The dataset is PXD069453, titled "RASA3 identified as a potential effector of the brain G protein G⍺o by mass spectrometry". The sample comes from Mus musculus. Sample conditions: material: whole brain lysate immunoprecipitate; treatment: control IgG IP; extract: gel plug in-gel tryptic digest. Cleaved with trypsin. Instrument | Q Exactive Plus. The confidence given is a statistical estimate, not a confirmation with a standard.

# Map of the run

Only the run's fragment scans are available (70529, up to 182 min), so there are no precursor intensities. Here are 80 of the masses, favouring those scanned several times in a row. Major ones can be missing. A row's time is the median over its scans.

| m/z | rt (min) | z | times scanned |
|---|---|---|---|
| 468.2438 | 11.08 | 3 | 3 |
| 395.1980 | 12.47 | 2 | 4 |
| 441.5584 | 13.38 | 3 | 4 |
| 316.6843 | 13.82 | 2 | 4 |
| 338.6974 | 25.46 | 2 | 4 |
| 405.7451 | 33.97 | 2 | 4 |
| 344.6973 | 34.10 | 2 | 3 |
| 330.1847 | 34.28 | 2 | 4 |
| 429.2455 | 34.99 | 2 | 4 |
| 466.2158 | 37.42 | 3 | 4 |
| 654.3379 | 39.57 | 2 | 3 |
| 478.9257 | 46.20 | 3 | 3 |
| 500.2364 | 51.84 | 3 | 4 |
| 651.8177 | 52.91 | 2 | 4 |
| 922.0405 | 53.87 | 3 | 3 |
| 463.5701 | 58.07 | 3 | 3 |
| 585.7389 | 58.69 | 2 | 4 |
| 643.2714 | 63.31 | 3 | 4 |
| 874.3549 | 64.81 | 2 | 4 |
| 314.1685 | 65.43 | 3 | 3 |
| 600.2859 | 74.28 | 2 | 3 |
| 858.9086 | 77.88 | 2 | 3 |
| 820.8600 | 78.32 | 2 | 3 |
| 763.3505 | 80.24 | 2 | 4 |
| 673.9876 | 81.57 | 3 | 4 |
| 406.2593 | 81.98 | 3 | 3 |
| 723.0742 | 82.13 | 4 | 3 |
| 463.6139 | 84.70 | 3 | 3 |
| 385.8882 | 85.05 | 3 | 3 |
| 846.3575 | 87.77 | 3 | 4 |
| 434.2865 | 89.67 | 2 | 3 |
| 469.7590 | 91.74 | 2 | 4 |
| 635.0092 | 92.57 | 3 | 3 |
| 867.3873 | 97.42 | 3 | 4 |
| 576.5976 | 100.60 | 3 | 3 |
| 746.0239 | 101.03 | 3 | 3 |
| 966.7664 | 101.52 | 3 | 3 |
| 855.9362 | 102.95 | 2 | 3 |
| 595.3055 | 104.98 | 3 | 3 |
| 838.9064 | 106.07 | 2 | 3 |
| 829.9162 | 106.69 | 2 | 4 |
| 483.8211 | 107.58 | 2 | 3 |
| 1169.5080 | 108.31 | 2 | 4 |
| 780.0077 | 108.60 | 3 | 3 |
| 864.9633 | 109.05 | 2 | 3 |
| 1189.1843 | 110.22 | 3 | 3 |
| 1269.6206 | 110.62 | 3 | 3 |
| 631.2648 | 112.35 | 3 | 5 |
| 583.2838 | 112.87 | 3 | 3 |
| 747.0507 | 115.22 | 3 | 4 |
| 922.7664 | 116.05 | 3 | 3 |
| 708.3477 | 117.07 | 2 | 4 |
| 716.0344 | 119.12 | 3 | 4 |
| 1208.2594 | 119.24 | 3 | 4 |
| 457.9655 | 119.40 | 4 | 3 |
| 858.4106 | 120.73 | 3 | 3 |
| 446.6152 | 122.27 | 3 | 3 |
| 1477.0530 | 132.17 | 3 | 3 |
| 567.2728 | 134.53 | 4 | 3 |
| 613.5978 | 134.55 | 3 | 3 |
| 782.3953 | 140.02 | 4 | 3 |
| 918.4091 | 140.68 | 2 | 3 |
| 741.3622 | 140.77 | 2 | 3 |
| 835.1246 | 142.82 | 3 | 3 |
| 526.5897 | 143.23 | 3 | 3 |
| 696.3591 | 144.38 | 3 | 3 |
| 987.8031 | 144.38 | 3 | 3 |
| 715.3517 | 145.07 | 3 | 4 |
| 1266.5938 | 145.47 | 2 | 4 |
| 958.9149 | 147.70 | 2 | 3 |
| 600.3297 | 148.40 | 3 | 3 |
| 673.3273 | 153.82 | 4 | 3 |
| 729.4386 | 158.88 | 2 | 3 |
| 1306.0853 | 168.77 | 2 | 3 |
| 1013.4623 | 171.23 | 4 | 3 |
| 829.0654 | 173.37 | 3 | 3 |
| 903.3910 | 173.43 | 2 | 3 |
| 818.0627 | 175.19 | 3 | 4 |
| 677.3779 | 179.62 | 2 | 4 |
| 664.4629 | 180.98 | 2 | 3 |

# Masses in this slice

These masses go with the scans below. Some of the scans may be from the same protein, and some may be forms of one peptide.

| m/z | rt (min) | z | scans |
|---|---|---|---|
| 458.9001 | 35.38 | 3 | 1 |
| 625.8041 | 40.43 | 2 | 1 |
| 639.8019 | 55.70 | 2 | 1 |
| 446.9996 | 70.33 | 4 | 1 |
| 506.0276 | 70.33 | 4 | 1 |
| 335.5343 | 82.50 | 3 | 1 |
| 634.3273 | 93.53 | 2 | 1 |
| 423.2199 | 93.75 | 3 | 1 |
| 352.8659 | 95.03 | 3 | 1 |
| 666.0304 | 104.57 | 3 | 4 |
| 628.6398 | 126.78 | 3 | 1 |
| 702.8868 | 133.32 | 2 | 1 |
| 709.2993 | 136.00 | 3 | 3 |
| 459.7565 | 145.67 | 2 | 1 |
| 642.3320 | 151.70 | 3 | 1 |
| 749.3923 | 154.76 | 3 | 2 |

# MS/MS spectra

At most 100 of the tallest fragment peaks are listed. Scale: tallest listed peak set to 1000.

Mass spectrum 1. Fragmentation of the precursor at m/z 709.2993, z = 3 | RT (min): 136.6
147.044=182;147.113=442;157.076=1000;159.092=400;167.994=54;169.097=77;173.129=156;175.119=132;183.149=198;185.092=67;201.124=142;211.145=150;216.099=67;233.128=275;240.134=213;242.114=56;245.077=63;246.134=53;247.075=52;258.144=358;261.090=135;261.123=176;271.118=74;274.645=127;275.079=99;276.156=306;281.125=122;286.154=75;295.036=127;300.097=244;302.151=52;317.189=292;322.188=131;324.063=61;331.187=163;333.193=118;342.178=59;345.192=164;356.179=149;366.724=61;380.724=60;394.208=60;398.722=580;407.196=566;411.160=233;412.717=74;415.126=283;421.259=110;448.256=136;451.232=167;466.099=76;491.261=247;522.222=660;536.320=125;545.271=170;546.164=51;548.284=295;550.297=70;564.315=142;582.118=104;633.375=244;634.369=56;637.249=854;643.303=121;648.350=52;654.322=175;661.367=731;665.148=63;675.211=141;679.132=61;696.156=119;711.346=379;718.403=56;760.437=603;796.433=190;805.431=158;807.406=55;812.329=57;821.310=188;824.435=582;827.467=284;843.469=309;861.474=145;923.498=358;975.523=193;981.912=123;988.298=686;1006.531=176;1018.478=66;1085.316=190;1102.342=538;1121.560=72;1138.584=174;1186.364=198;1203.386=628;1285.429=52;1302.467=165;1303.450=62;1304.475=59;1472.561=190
Annotation: -
Leading candidate: unidentified

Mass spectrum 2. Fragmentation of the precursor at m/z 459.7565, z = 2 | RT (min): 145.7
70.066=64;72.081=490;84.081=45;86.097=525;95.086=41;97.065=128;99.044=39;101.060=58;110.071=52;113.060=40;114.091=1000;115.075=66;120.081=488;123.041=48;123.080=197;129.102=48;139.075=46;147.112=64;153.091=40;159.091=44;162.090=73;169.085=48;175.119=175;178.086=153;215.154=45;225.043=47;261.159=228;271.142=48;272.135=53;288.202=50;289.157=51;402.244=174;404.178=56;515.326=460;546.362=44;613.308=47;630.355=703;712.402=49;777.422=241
Annotation:
m/z 175.119: y1 +R
m/z 402.244: y3 +LN
m/z 515.326: y4 +L
m/z 777.422: y6 +FD
m/z 289.157: b2 +[Acetyl]-VF
m/z 404.178: b3 +D
m/z 630.355: b5 +LL
m/z 272.135: y2-NH3
m/z 271.142: b2-H2O
m/z 114.091: a1
m/z 261.159: a2
m/z 72.081: immonium V
m/z 86.097: immonium L/I
m/z 120.081: immonium F
Leading candidate: [Acetyl]-VFDLLNR
Probability: 0.90
Protein: Kinesin-like protein KIF2A (Kif2a, P28740)

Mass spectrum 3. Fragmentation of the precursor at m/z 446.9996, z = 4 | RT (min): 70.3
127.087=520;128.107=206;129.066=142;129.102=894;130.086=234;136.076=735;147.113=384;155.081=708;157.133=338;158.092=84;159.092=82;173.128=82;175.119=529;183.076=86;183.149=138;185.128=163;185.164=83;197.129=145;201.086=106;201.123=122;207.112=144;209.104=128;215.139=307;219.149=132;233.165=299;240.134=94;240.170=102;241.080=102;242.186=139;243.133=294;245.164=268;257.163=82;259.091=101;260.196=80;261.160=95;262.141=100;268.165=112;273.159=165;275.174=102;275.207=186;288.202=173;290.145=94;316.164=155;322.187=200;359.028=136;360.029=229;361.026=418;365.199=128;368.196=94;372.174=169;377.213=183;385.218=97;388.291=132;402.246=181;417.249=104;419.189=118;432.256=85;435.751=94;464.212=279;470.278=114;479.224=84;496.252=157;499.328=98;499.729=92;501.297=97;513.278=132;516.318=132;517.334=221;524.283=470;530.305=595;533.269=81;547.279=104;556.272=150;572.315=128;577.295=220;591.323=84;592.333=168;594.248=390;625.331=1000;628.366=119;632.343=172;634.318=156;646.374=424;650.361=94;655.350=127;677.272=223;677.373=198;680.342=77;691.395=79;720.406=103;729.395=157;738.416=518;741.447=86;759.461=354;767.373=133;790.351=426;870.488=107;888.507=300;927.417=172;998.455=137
Annotation:
m/z 147.113: y1 +K
m/z 275.207: y2 +K
m/z 388.291: y3 +L
m/z 517.334: y4 +E
m/z 646.374: y5 +E
m/z 759.461: y6 +L
m/z 888.507: y7 +E
m/z 501.297: y8(2+) +L
m/z 257.163: b2 +QK
m/z 385.218: b3 +Q
m/z 513.278: b4 +Q
m/z 129.102: y1-H2O
m/z 130.086: y1-NH3
m/z 499.328: y4-H2O
m/z 628.366: y5-H2O
m/z 741.447: y6-H2O
m/z 870.488: y7-H2O
m/z 435.751: y7-H2O(2+)
m/z 240.134: b2-NH3
m/z 368.196: b3-NH3
m/z 496.252: b4-NH3
m/z 767.373: b7-NH3
Leading candidate: QKQQEAALELEELKK
Probability: 0.99
Protein: Caldesmon 1 (Cald1, E9QA16)

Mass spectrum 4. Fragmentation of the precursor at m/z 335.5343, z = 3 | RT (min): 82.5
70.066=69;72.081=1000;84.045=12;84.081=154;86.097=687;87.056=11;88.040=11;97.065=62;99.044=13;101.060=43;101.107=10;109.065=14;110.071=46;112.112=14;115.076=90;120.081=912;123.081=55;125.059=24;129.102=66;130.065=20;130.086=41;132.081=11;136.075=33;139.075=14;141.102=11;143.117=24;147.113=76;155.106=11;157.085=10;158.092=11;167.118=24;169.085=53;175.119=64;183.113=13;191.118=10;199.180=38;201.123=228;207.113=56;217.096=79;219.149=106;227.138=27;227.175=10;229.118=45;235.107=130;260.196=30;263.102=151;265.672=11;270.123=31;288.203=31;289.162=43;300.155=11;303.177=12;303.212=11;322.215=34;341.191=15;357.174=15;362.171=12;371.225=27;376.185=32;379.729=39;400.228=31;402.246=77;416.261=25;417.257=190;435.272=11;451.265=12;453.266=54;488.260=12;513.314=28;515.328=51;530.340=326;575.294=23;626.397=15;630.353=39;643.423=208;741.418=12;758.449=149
Annotation:
m/z 147.113: y1 +K
m/z 303.212: y2 +R
m/z 417.257: y3 +N
m/z 530.340: y4 +L
m/z 265.672: y4(2+)
m/z 643.423: y5 +L
m/z 322.215: y5(2+)
m/z 758.449: y6 +D
m/z 379.729: y6(2+)
m/z 453.266: y7(2+) +F
m/z 362.171: b3 +VFD
m/z 129.102: y1-H2O
m/z 130.086: y1-NH3
m/z 400.228: y3-NH3
m/z 513.314: y4-NH3
m/z 626.397: y5-NH3
m/z 741.418: y6-NH3
m/z 219.149: a2
m/z 199.180: int LL-CO
m/z 201.123: int DL-CO
m/z 227.175: int LL
m/z 229.118: int DL
m/z 235.107: int FD-CO
m/z 263.102: int FD
m/z 376.185: int FDL
m/z 72.081: immonium V
m/z 84.081: immonium K-NH3
m/z 86.097: immonium L/I
m/z 87.056: immonium N
m/z 88.040: immonium D
m/z 101.107: immonium K
m/z 120.081: immonium F
Leading candidate: VFDLLNRK
Probability: 0.99
Protein: Kinesin-like protein KIF2A (Kif2a, P28740)

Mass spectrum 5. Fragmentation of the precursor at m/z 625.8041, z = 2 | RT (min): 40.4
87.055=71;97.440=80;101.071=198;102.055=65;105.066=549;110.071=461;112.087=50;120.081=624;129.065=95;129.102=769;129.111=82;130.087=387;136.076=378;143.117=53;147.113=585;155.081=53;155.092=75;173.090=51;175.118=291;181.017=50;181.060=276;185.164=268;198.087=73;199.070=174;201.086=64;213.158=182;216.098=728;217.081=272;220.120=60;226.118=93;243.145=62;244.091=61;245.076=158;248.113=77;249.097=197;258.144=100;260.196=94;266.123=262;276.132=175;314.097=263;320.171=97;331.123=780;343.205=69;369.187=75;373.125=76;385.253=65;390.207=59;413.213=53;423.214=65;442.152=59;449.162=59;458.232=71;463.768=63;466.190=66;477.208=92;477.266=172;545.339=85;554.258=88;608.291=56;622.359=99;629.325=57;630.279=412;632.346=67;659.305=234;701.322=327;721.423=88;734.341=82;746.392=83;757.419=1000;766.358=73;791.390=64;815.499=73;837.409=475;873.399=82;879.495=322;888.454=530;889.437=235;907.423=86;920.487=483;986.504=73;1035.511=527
Annotation:
m/z 147.113: y1 +K
m/z 545.339: y4 +RLE
m/z 757.419: y6 +PD
m/z 920.487: y7 +Y
m/z 1035.511: y8 +D
m/z 216.098: b2 +SQ
m/z 331.123: b3 +D
m/z 129.102: y1-H2O
m/z 130.087: y1-NH3
m/z 258.144: y2-H2O
m/z 198.087: b2-H2O
m/z 199.070: b2-NH3
m/z 314.097: b3-NH3
m/z 369.187: int PDR
m/z 101.071: immonium Q
m/z 102.055: immonium E
m/z 112.087: immonium R-NH3
m/z 136.076: immonium Y
Leading candidate: SQDYPDRLEK
Probability: 0.98
Protein: Regulating synaptic membrane exocytosis protein 1 (Rims1, Q99NE5)

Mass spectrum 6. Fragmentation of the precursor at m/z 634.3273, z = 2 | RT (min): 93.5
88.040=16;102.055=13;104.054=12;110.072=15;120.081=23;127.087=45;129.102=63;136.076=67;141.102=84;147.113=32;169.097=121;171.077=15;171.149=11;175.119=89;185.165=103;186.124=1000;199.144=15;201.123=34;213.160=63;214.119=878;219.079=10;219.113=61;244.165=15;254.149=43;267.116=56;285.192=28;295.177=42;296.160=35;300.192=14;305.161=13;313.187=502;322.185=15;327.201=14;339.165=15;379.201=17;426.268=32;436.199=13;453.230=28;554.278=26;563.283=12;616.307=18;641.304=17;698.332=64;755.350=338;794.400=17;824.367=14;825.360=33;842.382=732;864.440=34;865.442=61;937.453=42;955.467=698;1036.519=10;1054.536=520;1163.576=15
Annotation:
m/z 175.119: y1 +R
m/z 322.185: y2 +F
m/z 453.230: y3 +M
m/z 554.278: y4 +T
m/z 641.304: y5 +S
m/z 698.332: y6 +G
m/z 755.350: y7 +G
m/z 842.382: y8 +S
m/z 955.467: y9 +L
m/z 1054.536: y10 +V
m/z 214.119: b2 +NV
m/z 313.187: b3 +V
m/z 426.268: b4 +L
m/z 305.161: y2-NH3
m/z 436.199: y3-NH3
m/z 824.367: y8-H2O
m/z 825.360: y8-NH3
m/z 937.453: y9-H2O
m/z 1036.519: y10-H2O
m/z 295.177: b3-H2O
m/z 296.160: b3-NH3
m/z 186.124: a2
m/z 285.192: a3
m/z 171.149: int VV-CO
m/z 185.165: int VL-CO
m/z 199.144: int VV
m/z 201.123: int LS
m/z 213.160: int VL
m/z 300.192: int VLS
m/z 104.054: immonium M
m/z 120.081: immonium F
Leading candidate: NVVLSGGSTMFR
Probability: 0.99
Protein: Actin-related protein 3B (Actr3b, Q641P0)

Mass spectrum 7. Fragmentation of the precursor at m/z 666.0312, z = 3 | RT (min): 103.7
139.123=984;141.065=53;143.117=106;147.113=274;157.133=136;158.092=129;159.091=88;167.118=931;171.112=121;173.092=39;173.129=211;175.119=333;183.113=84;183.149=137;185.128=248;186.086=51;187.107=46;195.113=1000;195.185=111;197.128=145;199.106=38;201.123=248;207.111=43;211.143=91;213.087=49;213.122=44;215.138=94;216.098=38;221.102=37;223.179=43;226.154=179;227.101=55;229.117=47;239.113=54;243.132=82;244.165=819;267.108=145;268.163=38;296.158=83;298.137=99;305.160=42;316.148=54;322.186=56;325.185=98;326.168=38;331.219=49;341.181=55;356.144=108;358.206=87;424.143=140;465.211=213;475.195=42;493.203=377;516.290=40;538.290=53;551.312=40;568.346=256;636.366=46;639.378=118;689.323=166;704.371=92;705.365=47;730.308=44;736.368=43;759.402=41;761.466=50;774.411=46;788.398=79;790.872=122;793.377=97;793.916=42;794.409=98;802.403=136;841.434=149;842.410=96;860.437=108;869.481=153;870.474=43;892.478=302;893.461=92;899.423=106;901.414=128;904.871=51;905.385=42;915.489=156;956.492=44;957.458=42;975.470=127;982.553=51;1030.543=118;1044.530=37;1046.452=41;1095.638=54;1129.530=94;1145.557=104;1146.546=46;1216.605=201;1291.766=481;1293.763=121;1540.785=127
Annotation: -
Leading candidate: unknown

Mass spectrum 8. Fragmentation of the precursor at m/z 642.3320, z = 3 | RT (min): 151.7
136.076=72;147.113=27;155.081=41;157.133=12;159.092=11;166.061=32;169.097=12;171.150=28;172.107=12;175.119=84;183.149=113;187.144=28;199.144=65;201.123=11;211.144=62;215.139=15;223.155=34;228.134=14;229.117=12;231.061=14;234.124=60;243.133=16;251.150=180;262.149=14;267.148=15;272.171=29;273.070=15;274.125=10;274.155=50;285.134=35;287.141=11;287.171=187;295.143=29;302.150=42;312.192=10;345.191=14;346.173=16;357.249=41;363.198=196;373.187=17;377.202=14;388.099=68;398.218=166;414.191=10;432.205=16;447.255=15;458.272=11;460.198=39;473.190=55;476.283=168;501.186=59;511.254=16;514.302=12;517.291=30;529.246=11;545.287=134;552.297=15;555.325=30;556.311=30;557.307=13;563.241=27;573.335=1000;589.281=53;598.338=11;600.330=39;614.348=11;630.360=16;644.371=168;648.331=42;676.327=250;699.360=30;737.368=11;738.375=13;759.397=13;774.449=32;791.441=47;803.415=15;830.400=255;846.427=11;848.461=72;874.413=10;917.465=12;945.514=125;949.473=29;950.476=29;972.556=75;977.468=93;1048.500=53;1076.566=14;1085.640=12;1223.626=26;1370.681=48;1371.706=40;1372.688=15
Annotation: -
Leading candidate: not identified

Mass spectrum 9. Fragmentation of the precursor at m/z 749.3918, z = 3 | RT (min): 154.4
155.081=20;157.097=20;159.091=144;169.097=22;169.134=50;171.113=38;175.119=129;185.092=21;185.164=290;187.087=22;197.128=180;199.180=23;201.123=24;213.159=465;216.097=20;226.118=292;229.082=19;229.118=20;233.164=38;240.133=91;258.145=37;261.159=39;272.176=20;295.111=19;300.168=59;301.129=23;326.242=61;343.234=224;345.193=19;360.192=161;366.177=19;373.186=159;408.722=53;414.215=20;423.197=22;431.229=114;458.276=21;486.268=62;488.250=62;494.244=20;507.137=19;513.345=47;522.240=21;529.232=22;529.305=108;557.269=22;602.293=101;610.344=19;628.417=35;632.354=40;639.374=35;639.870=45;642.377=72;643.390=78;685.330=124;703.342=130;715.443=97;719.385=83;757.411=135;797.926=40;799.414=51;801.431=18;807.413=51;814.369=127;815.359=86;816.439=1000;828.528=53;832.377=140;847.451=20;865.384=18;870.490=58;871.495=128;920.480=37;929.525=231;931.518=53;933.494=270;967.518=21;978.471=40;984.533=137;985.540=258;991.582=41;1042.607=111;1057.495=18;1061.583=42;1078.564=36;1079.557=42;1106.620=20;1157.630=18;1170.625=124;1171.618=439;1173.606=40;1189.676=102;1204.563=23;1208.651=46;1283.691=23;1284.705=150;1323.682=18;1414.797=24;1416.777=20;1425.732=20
Annotation:
m/z 175.119: y1 +R
m/z 632.354: y5
m/z 719.385: y6 +S
m/z 816.439: y7 +P
m/z 408.722: y7(2+)
m/z 929.525: y8 +I
m/z 1042.607: y9 +I
m/z 1189.676: y10 +F
m/z 1414.797: y12 +PQ
m/z 197.128: b2 +[Delta:H(2)C(2)]-LG
m/z 360.192: b3 +Y
m/z 431.229: b4 +A
m/z 488.250: b5 +G
m/z 602.293: b6 +N
m/z 703.342: b7 +T
m/z 832.377: b8 +E
m/z 1057.495: b10 +PQ
m/z 1204.563: b11 +F
m/z 799.414: y7-NH3
m/z 685.330: b7-H2O
m/z 814.369: b8-H2O
m/z 815.359: b8-NH3
m/z 169.134: a2
m/z 373.186: int PQF
m/z 486.268: int PQFI
Leading candidate: [Delta:H(2)C(2)]-LGYAGNTEPQFIIPSC[Carbamidomethyl]IAIR
Probability: 0.85
Lower-ranked matches: something unlisted (prob. 0.15)
Protein: Actin-related protein 3B (Actr3b, Q641P0)

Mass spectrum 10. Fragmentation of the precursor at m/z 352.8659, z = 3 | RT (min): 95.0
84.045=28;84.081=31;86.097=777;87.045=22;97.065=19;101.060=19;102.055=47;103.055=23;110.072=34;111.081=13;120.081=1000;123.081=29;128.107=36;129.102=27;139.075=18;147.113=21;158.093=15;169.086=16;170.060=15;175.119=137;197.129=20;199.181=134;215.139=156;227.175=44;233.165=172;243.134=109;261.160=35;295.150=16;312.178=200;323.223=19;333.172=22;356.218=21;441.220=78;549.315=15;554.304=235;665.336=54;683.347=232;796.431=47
Annotation:
m/z 175.119: y1 +R
m/z 312.178: y2 +H
m/z 441.220: y3 +E
m/z 554.304: y4 +L
m/z 683.347: y5 +E
m/z 796.431: y6 +L
m/z 261.160: b2 +FL
m/z 158.093: y1-NH3
m/z 295.150: y2-NH3
m/z 665.336: y5-H2O
m/z 333.172: y5-H2O(2+)
m/z 233.165: a2
m/z 199.181: int LL-CO
m/z 215.139: int LE-CO
m/z 227.175: int LL
m/z 243.134: int LE
m/z 356.218: int LLE
m/z 84.045: immonium E-H2O
m/z 86.097: immonium L/I
m/z 102.055: immonium E
m/z 110.072: immonium H
m/z 120.081: immonium F
Leading candidate: FLLELEHR
Probability: 0.99
Protein: Ephexin-1 (Ngef, Q8CHT1)

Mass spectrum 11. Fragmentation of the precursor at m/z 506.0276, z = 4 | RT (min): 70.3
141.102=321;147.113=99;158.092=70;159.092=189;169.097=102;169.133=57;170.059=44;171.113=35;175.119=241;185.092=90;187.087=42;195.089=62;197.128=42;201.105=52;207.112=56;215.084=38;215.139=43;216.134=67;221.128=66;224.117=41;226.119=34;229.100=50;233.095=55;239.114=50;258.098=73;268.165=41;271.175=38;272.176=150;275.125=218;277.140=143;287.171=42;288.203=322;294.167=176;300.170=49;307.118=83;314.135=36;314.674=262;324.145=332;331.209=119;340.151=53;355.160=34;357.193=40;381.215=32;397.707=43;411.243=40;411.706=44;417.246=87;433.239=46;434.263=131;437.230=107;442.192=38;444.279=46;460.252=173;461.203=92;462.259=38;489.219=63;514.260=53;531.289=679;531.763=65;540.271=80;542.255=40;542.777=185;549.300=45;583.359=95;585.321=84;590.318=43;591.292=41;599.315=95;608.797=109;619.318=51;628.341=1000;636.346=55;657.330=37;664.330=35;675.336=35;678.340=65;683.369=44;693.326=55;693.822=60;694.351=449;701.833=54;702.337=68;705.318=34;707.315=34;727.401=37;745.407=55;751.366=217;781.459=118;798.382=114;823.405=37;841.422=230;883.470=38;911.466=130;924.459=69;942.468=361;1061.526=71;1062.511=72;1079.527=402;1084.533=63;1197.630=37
Annotation:
m/z 175.119: y1 +R
m/z 331.209: y3 +GV
m/z 460.252: y4 +E
m/z 531.289: y5 +A
m/z 628.341: y6 +P
m/z 314.674: y6(2+)
m/z 287.171: b3 +ASK
m/z 542.777: b11(2+)
m/z 1197.630: b12 +L
m/z 599.315: b12(2+)
m/z 158.092: y1-NH3
m/z 514.260: y5-NH3
m/z 745.407: y15-NH3(2+)
m/z 590.318: b12-H2O(2+)
m/z 268.165: int VPA
m/z 355.160: int PAEG
m/z 357.193: int KPM
m/z 442.192: int PAASD
Leading candidate: ASKPMKPAASDLPVPAEGVR
Probability: 0.90
Protein: Caldesmon 1 (Cald1, E9QA16)

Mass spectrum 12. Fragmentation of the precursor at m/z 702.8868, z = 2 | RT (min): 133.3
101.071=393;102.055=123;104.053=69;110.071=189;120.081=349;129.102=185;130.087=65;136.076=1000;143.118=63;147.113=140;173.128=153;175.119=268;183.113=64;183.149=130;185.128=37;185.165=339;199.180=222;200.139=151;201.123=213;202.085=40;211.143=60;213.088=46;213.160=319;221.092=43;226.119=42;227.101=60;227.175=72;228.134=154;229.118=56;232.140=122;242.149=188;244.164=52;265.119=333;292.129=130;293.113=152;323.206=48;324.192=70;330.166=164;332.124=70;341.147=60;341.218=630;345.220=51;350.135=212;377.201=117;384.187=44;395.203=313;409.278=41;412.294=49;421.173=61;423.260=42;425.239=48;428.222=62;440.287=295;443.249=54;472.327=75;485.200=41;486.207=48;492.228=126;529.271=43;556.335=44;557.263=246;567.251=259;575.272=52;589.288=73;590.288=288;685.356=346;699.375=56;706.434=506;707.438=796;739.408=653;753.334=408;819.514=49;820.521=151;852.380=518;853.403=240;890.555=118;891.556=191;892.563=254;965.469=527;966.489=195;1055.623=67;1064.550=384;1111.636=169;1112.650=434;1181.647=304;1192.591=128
Annotation:
m/z 175.119: y1 +R
m/z 232.140: y2 +G
m/z 395.203: y3 +Y
m/z 567.251: y5 +GD
m/z 753.334: y6 +W
m/z 1064.550: y9 +VIV
m/z 213.160: b2 +VL
m/z 341.218: b3 +Q
m/z 440.287: b4 +V
m/z 323.206: b3-H2O
m/z 324.192: b3-NH3
m/z 423.260: b4-NH3
m/z 185.165: a2
m/z 412.294: a4
m/z 101.071: immonium Q
m/z 136.076: immonium Y
Leading candidate: VLQVIVWGDYGR
Probability: 0.99
Protein: Regulating synaptic membrane exocytosis protein 1 (Rims1, Q99NE5) (or a close relative)

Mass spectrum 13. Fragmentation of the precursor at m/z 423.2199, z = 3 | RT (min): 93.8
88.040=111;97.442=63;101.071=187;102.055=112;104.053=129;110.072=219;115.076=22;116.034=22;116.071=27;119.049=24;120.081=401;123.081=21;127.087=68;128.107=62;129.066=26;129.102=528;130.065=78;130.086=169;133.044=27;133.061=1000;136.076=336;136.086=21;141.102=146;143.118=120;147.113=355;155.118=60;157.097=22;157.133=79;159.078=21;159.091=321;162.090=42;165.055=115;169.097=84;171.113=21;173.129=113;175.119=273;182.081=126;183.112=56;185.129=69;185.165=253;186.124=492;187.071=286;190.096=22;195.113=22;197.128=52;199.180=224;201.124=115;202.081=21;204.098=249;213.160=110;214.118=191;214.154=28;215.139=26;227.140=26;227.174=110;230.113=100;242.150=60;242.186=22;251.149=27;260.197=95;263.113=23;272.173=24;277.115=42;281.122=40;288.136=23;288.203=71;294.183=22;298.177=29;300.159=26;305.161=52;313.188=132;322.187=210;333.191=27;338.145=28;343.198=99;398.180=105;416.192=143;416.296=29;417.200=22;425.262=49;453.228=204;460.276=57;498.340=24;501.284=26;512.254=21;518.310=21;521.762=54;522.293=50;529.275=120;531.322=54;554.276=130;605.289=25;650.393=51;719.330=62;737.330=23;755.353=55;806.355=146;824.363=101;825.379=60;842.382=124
The same neutral mass as scan 6, at another charge and at about the same time. Recurring here: that scan's b2, b3, y1, y2, y3, y4, y7 and y8.
Annotation:
m/z 175.119: y1 +R
m/z 322.187: y2 +F
m/z 453.228: y3 +M
m/z 554.276: y4 +T
m/z 755.353: y7 +GGS
m/z 842.382: y8 +S
m/z 214.118: b2 +NV
m/z 313.188: b3 +V
m/z 305.161: y2-NH3
m/z 186.124: a2
m/z 202.081: int SGG
m/z 104.053: immonium M
m/z 120.081: immonium F
Leading candidate: NVVLSGGSTMFR
Probability: 0.99
Protein: Actin-related protein 3B (Actr3b, Q641P0)

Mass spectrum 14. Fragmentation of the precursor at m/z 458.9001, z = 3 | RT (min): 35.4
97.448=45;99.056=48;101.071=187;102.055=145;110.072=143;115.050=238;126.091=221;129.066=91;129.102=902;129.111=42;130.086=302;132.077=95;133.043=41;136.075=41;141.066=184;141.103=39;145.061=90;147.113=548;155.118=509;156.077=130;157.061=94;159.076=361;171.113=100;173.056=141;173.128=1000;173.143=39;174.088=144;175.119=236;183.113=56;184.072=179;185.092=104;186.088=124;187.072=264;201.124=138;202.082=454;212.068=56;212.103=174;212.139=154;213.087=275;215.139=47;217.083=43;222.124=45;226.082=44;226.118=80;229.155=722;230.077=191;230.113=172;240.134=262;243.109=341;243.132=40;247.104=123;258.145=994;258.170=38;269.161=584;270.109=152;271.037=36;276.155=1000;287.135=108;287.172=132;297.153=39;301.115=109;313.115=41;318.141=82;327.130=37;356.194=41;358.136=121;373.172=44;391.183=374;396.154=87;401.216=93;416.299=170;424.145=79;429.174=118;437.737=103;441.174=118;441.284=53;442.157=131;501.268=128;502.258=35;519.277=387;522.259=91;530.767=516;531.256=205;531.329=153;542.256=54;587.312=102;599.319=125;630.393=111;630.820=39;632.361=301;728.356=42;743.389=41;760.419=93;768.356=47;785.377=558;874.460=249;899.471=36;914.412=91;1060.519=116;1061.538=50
Annotation:
m/z 147.113: y1 +K
m/z 276.155: y2 +E
m/z 391.183: y3 +D
m/z 519.277: y4 +K
m/z 632.361: y5 +I
m/z 760.419: y6 +Q
m/z 874.460: y7 +N
m/z 437.737: y7(2+)
m/z 502.258: y8(2+) +E
m/z 1060.519: y9 +G
m/z 530.767: y9(2+)
m/z 587.312: y10(2+) +L
m/z 630.820: y11(2+) +S
m/z 115.050: b2 +GG
m/z 202.082: b3 +S
m/z 129.102: y1-H2O
m/z 130.086: y1-NH3
m/z 258.145: y2-H2O
m/z 373.172: y3-H2O
m/z 501.268: y4-H2O
m/z 743.389: y6-NH3
m/z 522.259: y9-NH3(2+)
m/z 184.072: b3-H2O
m/z 297.153: b4-H2O
m/z 174.088: a3
m/z 301.115: int GEN
m/z 356.194: int NQI
m/z 429.174: int GENQ
m/z 101.071: immonium Q
m/z 102.055: immonium E
Leading candidate: GGSLGENQIKDEK
Probability: 0.99
Protein: Caldesmon 1 (Cald1, E9QA16)

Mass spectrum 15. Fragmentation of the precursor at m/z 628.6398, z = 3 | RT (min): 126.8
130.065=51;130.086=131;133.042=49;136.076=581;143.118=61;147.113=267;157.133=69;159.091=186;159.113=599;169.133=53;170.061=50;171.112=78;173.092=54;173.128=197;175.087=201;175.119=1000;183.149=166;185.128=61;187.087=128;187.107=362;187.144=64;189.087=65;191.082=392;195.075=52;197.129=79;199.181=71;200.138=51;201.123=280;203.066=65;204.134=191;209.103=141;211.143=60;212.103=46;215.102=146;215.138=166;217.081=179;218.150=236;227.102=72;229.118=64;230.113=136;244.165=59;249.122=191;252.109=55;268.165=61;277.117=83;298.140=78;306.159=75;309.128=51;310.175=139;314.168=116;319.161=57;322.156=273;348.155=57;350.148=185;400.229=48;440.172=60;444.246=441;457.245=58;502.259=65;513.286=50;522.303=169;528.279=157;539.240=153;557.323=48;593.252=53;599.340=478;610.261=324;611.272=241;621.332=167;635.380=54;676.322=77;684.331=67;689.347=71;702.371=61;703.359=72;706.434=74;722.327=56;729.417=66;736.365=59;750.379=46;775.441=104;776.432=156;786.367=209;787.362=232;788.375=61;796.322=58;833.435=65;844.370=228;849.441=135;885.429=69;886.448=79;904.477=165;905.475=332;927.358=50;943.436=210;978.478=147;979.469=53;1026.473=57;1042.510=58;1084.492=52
Annotation: -
Leading candidate: unidentified

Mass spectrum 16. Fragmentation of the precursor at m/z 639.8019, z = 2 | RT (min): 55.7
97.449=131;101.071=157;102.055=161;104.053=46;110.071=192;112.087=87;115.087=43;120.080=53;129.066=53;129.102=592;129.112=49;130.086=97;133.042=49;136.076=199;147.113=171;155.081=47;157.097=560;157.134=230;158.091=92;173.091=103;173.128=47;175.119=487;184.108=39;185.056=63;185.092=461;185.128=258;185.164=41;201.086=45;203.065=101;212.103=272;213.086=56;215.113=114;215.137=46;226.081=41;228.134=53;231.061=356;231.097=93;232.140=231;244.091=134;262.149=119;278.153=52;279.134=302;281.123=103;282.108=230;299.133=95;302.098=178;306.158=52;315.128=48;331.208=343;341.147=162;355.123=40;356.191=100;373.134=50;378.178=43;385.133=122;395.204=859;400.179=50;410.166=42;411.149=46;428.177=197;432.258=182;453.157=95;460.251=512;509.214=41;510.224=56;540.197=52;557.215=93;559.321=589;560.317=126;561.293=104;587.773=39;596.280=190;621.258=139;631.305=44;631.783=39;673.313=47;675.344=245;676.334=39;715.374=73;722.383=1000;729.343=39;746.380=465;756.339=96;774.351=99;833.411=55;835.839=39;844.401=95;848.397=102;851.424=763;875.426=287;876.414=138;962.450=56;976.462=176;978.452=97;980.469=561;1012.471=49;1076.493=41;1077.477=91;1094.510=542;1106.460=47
Annotation:
m/z 175.119: y1 +R
m/z 232.140: y2 +G
m/z 331.208: y3 +V
m/z 460.251: y4 +E
m/z 559.321: y5 +V
m/z 722.383: y6 +Y
m/z 851.424: y7 +E
m/z 980.469: y8 +E
m/z 1094.510: y9 +N
m/z 596.280: y10(2+) +P
m/z 185.092: b2 +SP
m/z 299.133: b3 +N
m/z 428.177: b4 +E
m/z 557.215: b5 +E
m/z 158.091: y1-NH3
m/z 215.113: y2-NH3
m/z 833.411: y7-H2O
m/z 962.450: y8-H2O
m/z 1076.493: y9-H2O
m/z 1077.477: y9-NH3
m/z 587.773: y10-NH3(2+)
m/z 281.123: b3-H2O
m/z 282.108: b3-NH3
m/z 410.166: b4-H2O
m/z 411.149: b4-NH3
m/z 540.197: b5-NH3
m/z 157.097: a2
m/z 400.179: a4
m/z 184.108: int PN-CO
m/z 212.103: int PN
m/z 226.081: int NE-H2O
m/z 244.091: int NE
m/z 341.147: int PNE
m/z 355.123: int NEE-H2O
m/z 373.134: int NEE
m/z 102.055: immonium E
m/z 112.087: immonium R-NH3
m/z 129.112: immonium R
m/z 136.076: immonium Y
Leading candidate: SPNEEYVEVGR
Probability: 0.99
Protein: cAMP-dependent protein kinase type I-beta regulatory subunit (Prkar1b, P12849)

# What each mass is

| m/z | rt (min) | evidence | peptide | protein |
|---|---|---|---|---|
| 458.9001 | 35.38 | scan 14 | GGSLGENQIKDEK | Cald1 |
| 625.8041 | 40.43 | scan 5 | SQDYPDRLEK | Rims1 |
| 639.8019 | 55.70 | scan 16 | SPNEEYVEVGR | Prkar1b |
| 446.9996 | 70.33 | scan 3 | QKQQEAALELEELKK | Cald1 |
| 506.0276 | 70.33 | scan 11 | ASKPMKPAASDLPVPAEGVR | Cald1 |
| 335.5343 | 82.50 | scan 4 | VFDLLNRK | Kif2a |
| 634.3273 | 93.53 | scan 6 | NVVLSGGSTMFR | Actr3b |
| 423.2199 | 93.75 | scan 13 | NVVLSGGSTMFR | Actr3b |
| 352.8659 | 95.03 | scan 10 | FLLELEHR | Ngef |
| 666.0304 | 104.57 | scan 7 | unlabelled | - |
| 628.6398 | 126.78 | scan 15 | unlabelled | - |
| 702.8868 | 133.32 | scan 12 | VLQVIVWGDYGR | Rims1 (or a close relative) |
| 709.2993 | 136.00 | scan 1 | unlabelled | - |
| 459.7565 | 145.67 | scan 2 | [Acetyl]-VFDLLNR | Kif2a |
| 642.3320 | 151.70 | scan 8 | unlabelled | - |
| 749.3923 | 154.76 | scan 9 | [Delta:H(2)C(2)]-LGYAGNTEPQFIIPSC[Carbamidomethyl]IAIR | Actr3b |

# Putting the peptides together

- Scans 2 and 4: 2 peptides of Kinesin-like protein KIF2A (Kif2a, P28740). These scans cover residues 373-380 of its 705 residues.
- Scans 3, 11 and 14: 3 peptides of Caldesmon 1 (Cald1, E9QA16). These scans cover residues 198-210, 300-314 and 434-453 of its 536 residues.
- Scans 5 and 12: 2 peptides of Regulating synaptic membrane exocytosis protein 1 (Rims1, Q99NE5). These scans cover residues 346-355 and 1389-1400 of its 1463 residues. 1 of the peptides could also come from a close relative.
- Scans 6, 9 and 13: 2 peptides of Actin-related protein 3B (Actr3b, Q641P0). These scans cover residues 19-38 and 318-329 of its 418 residues.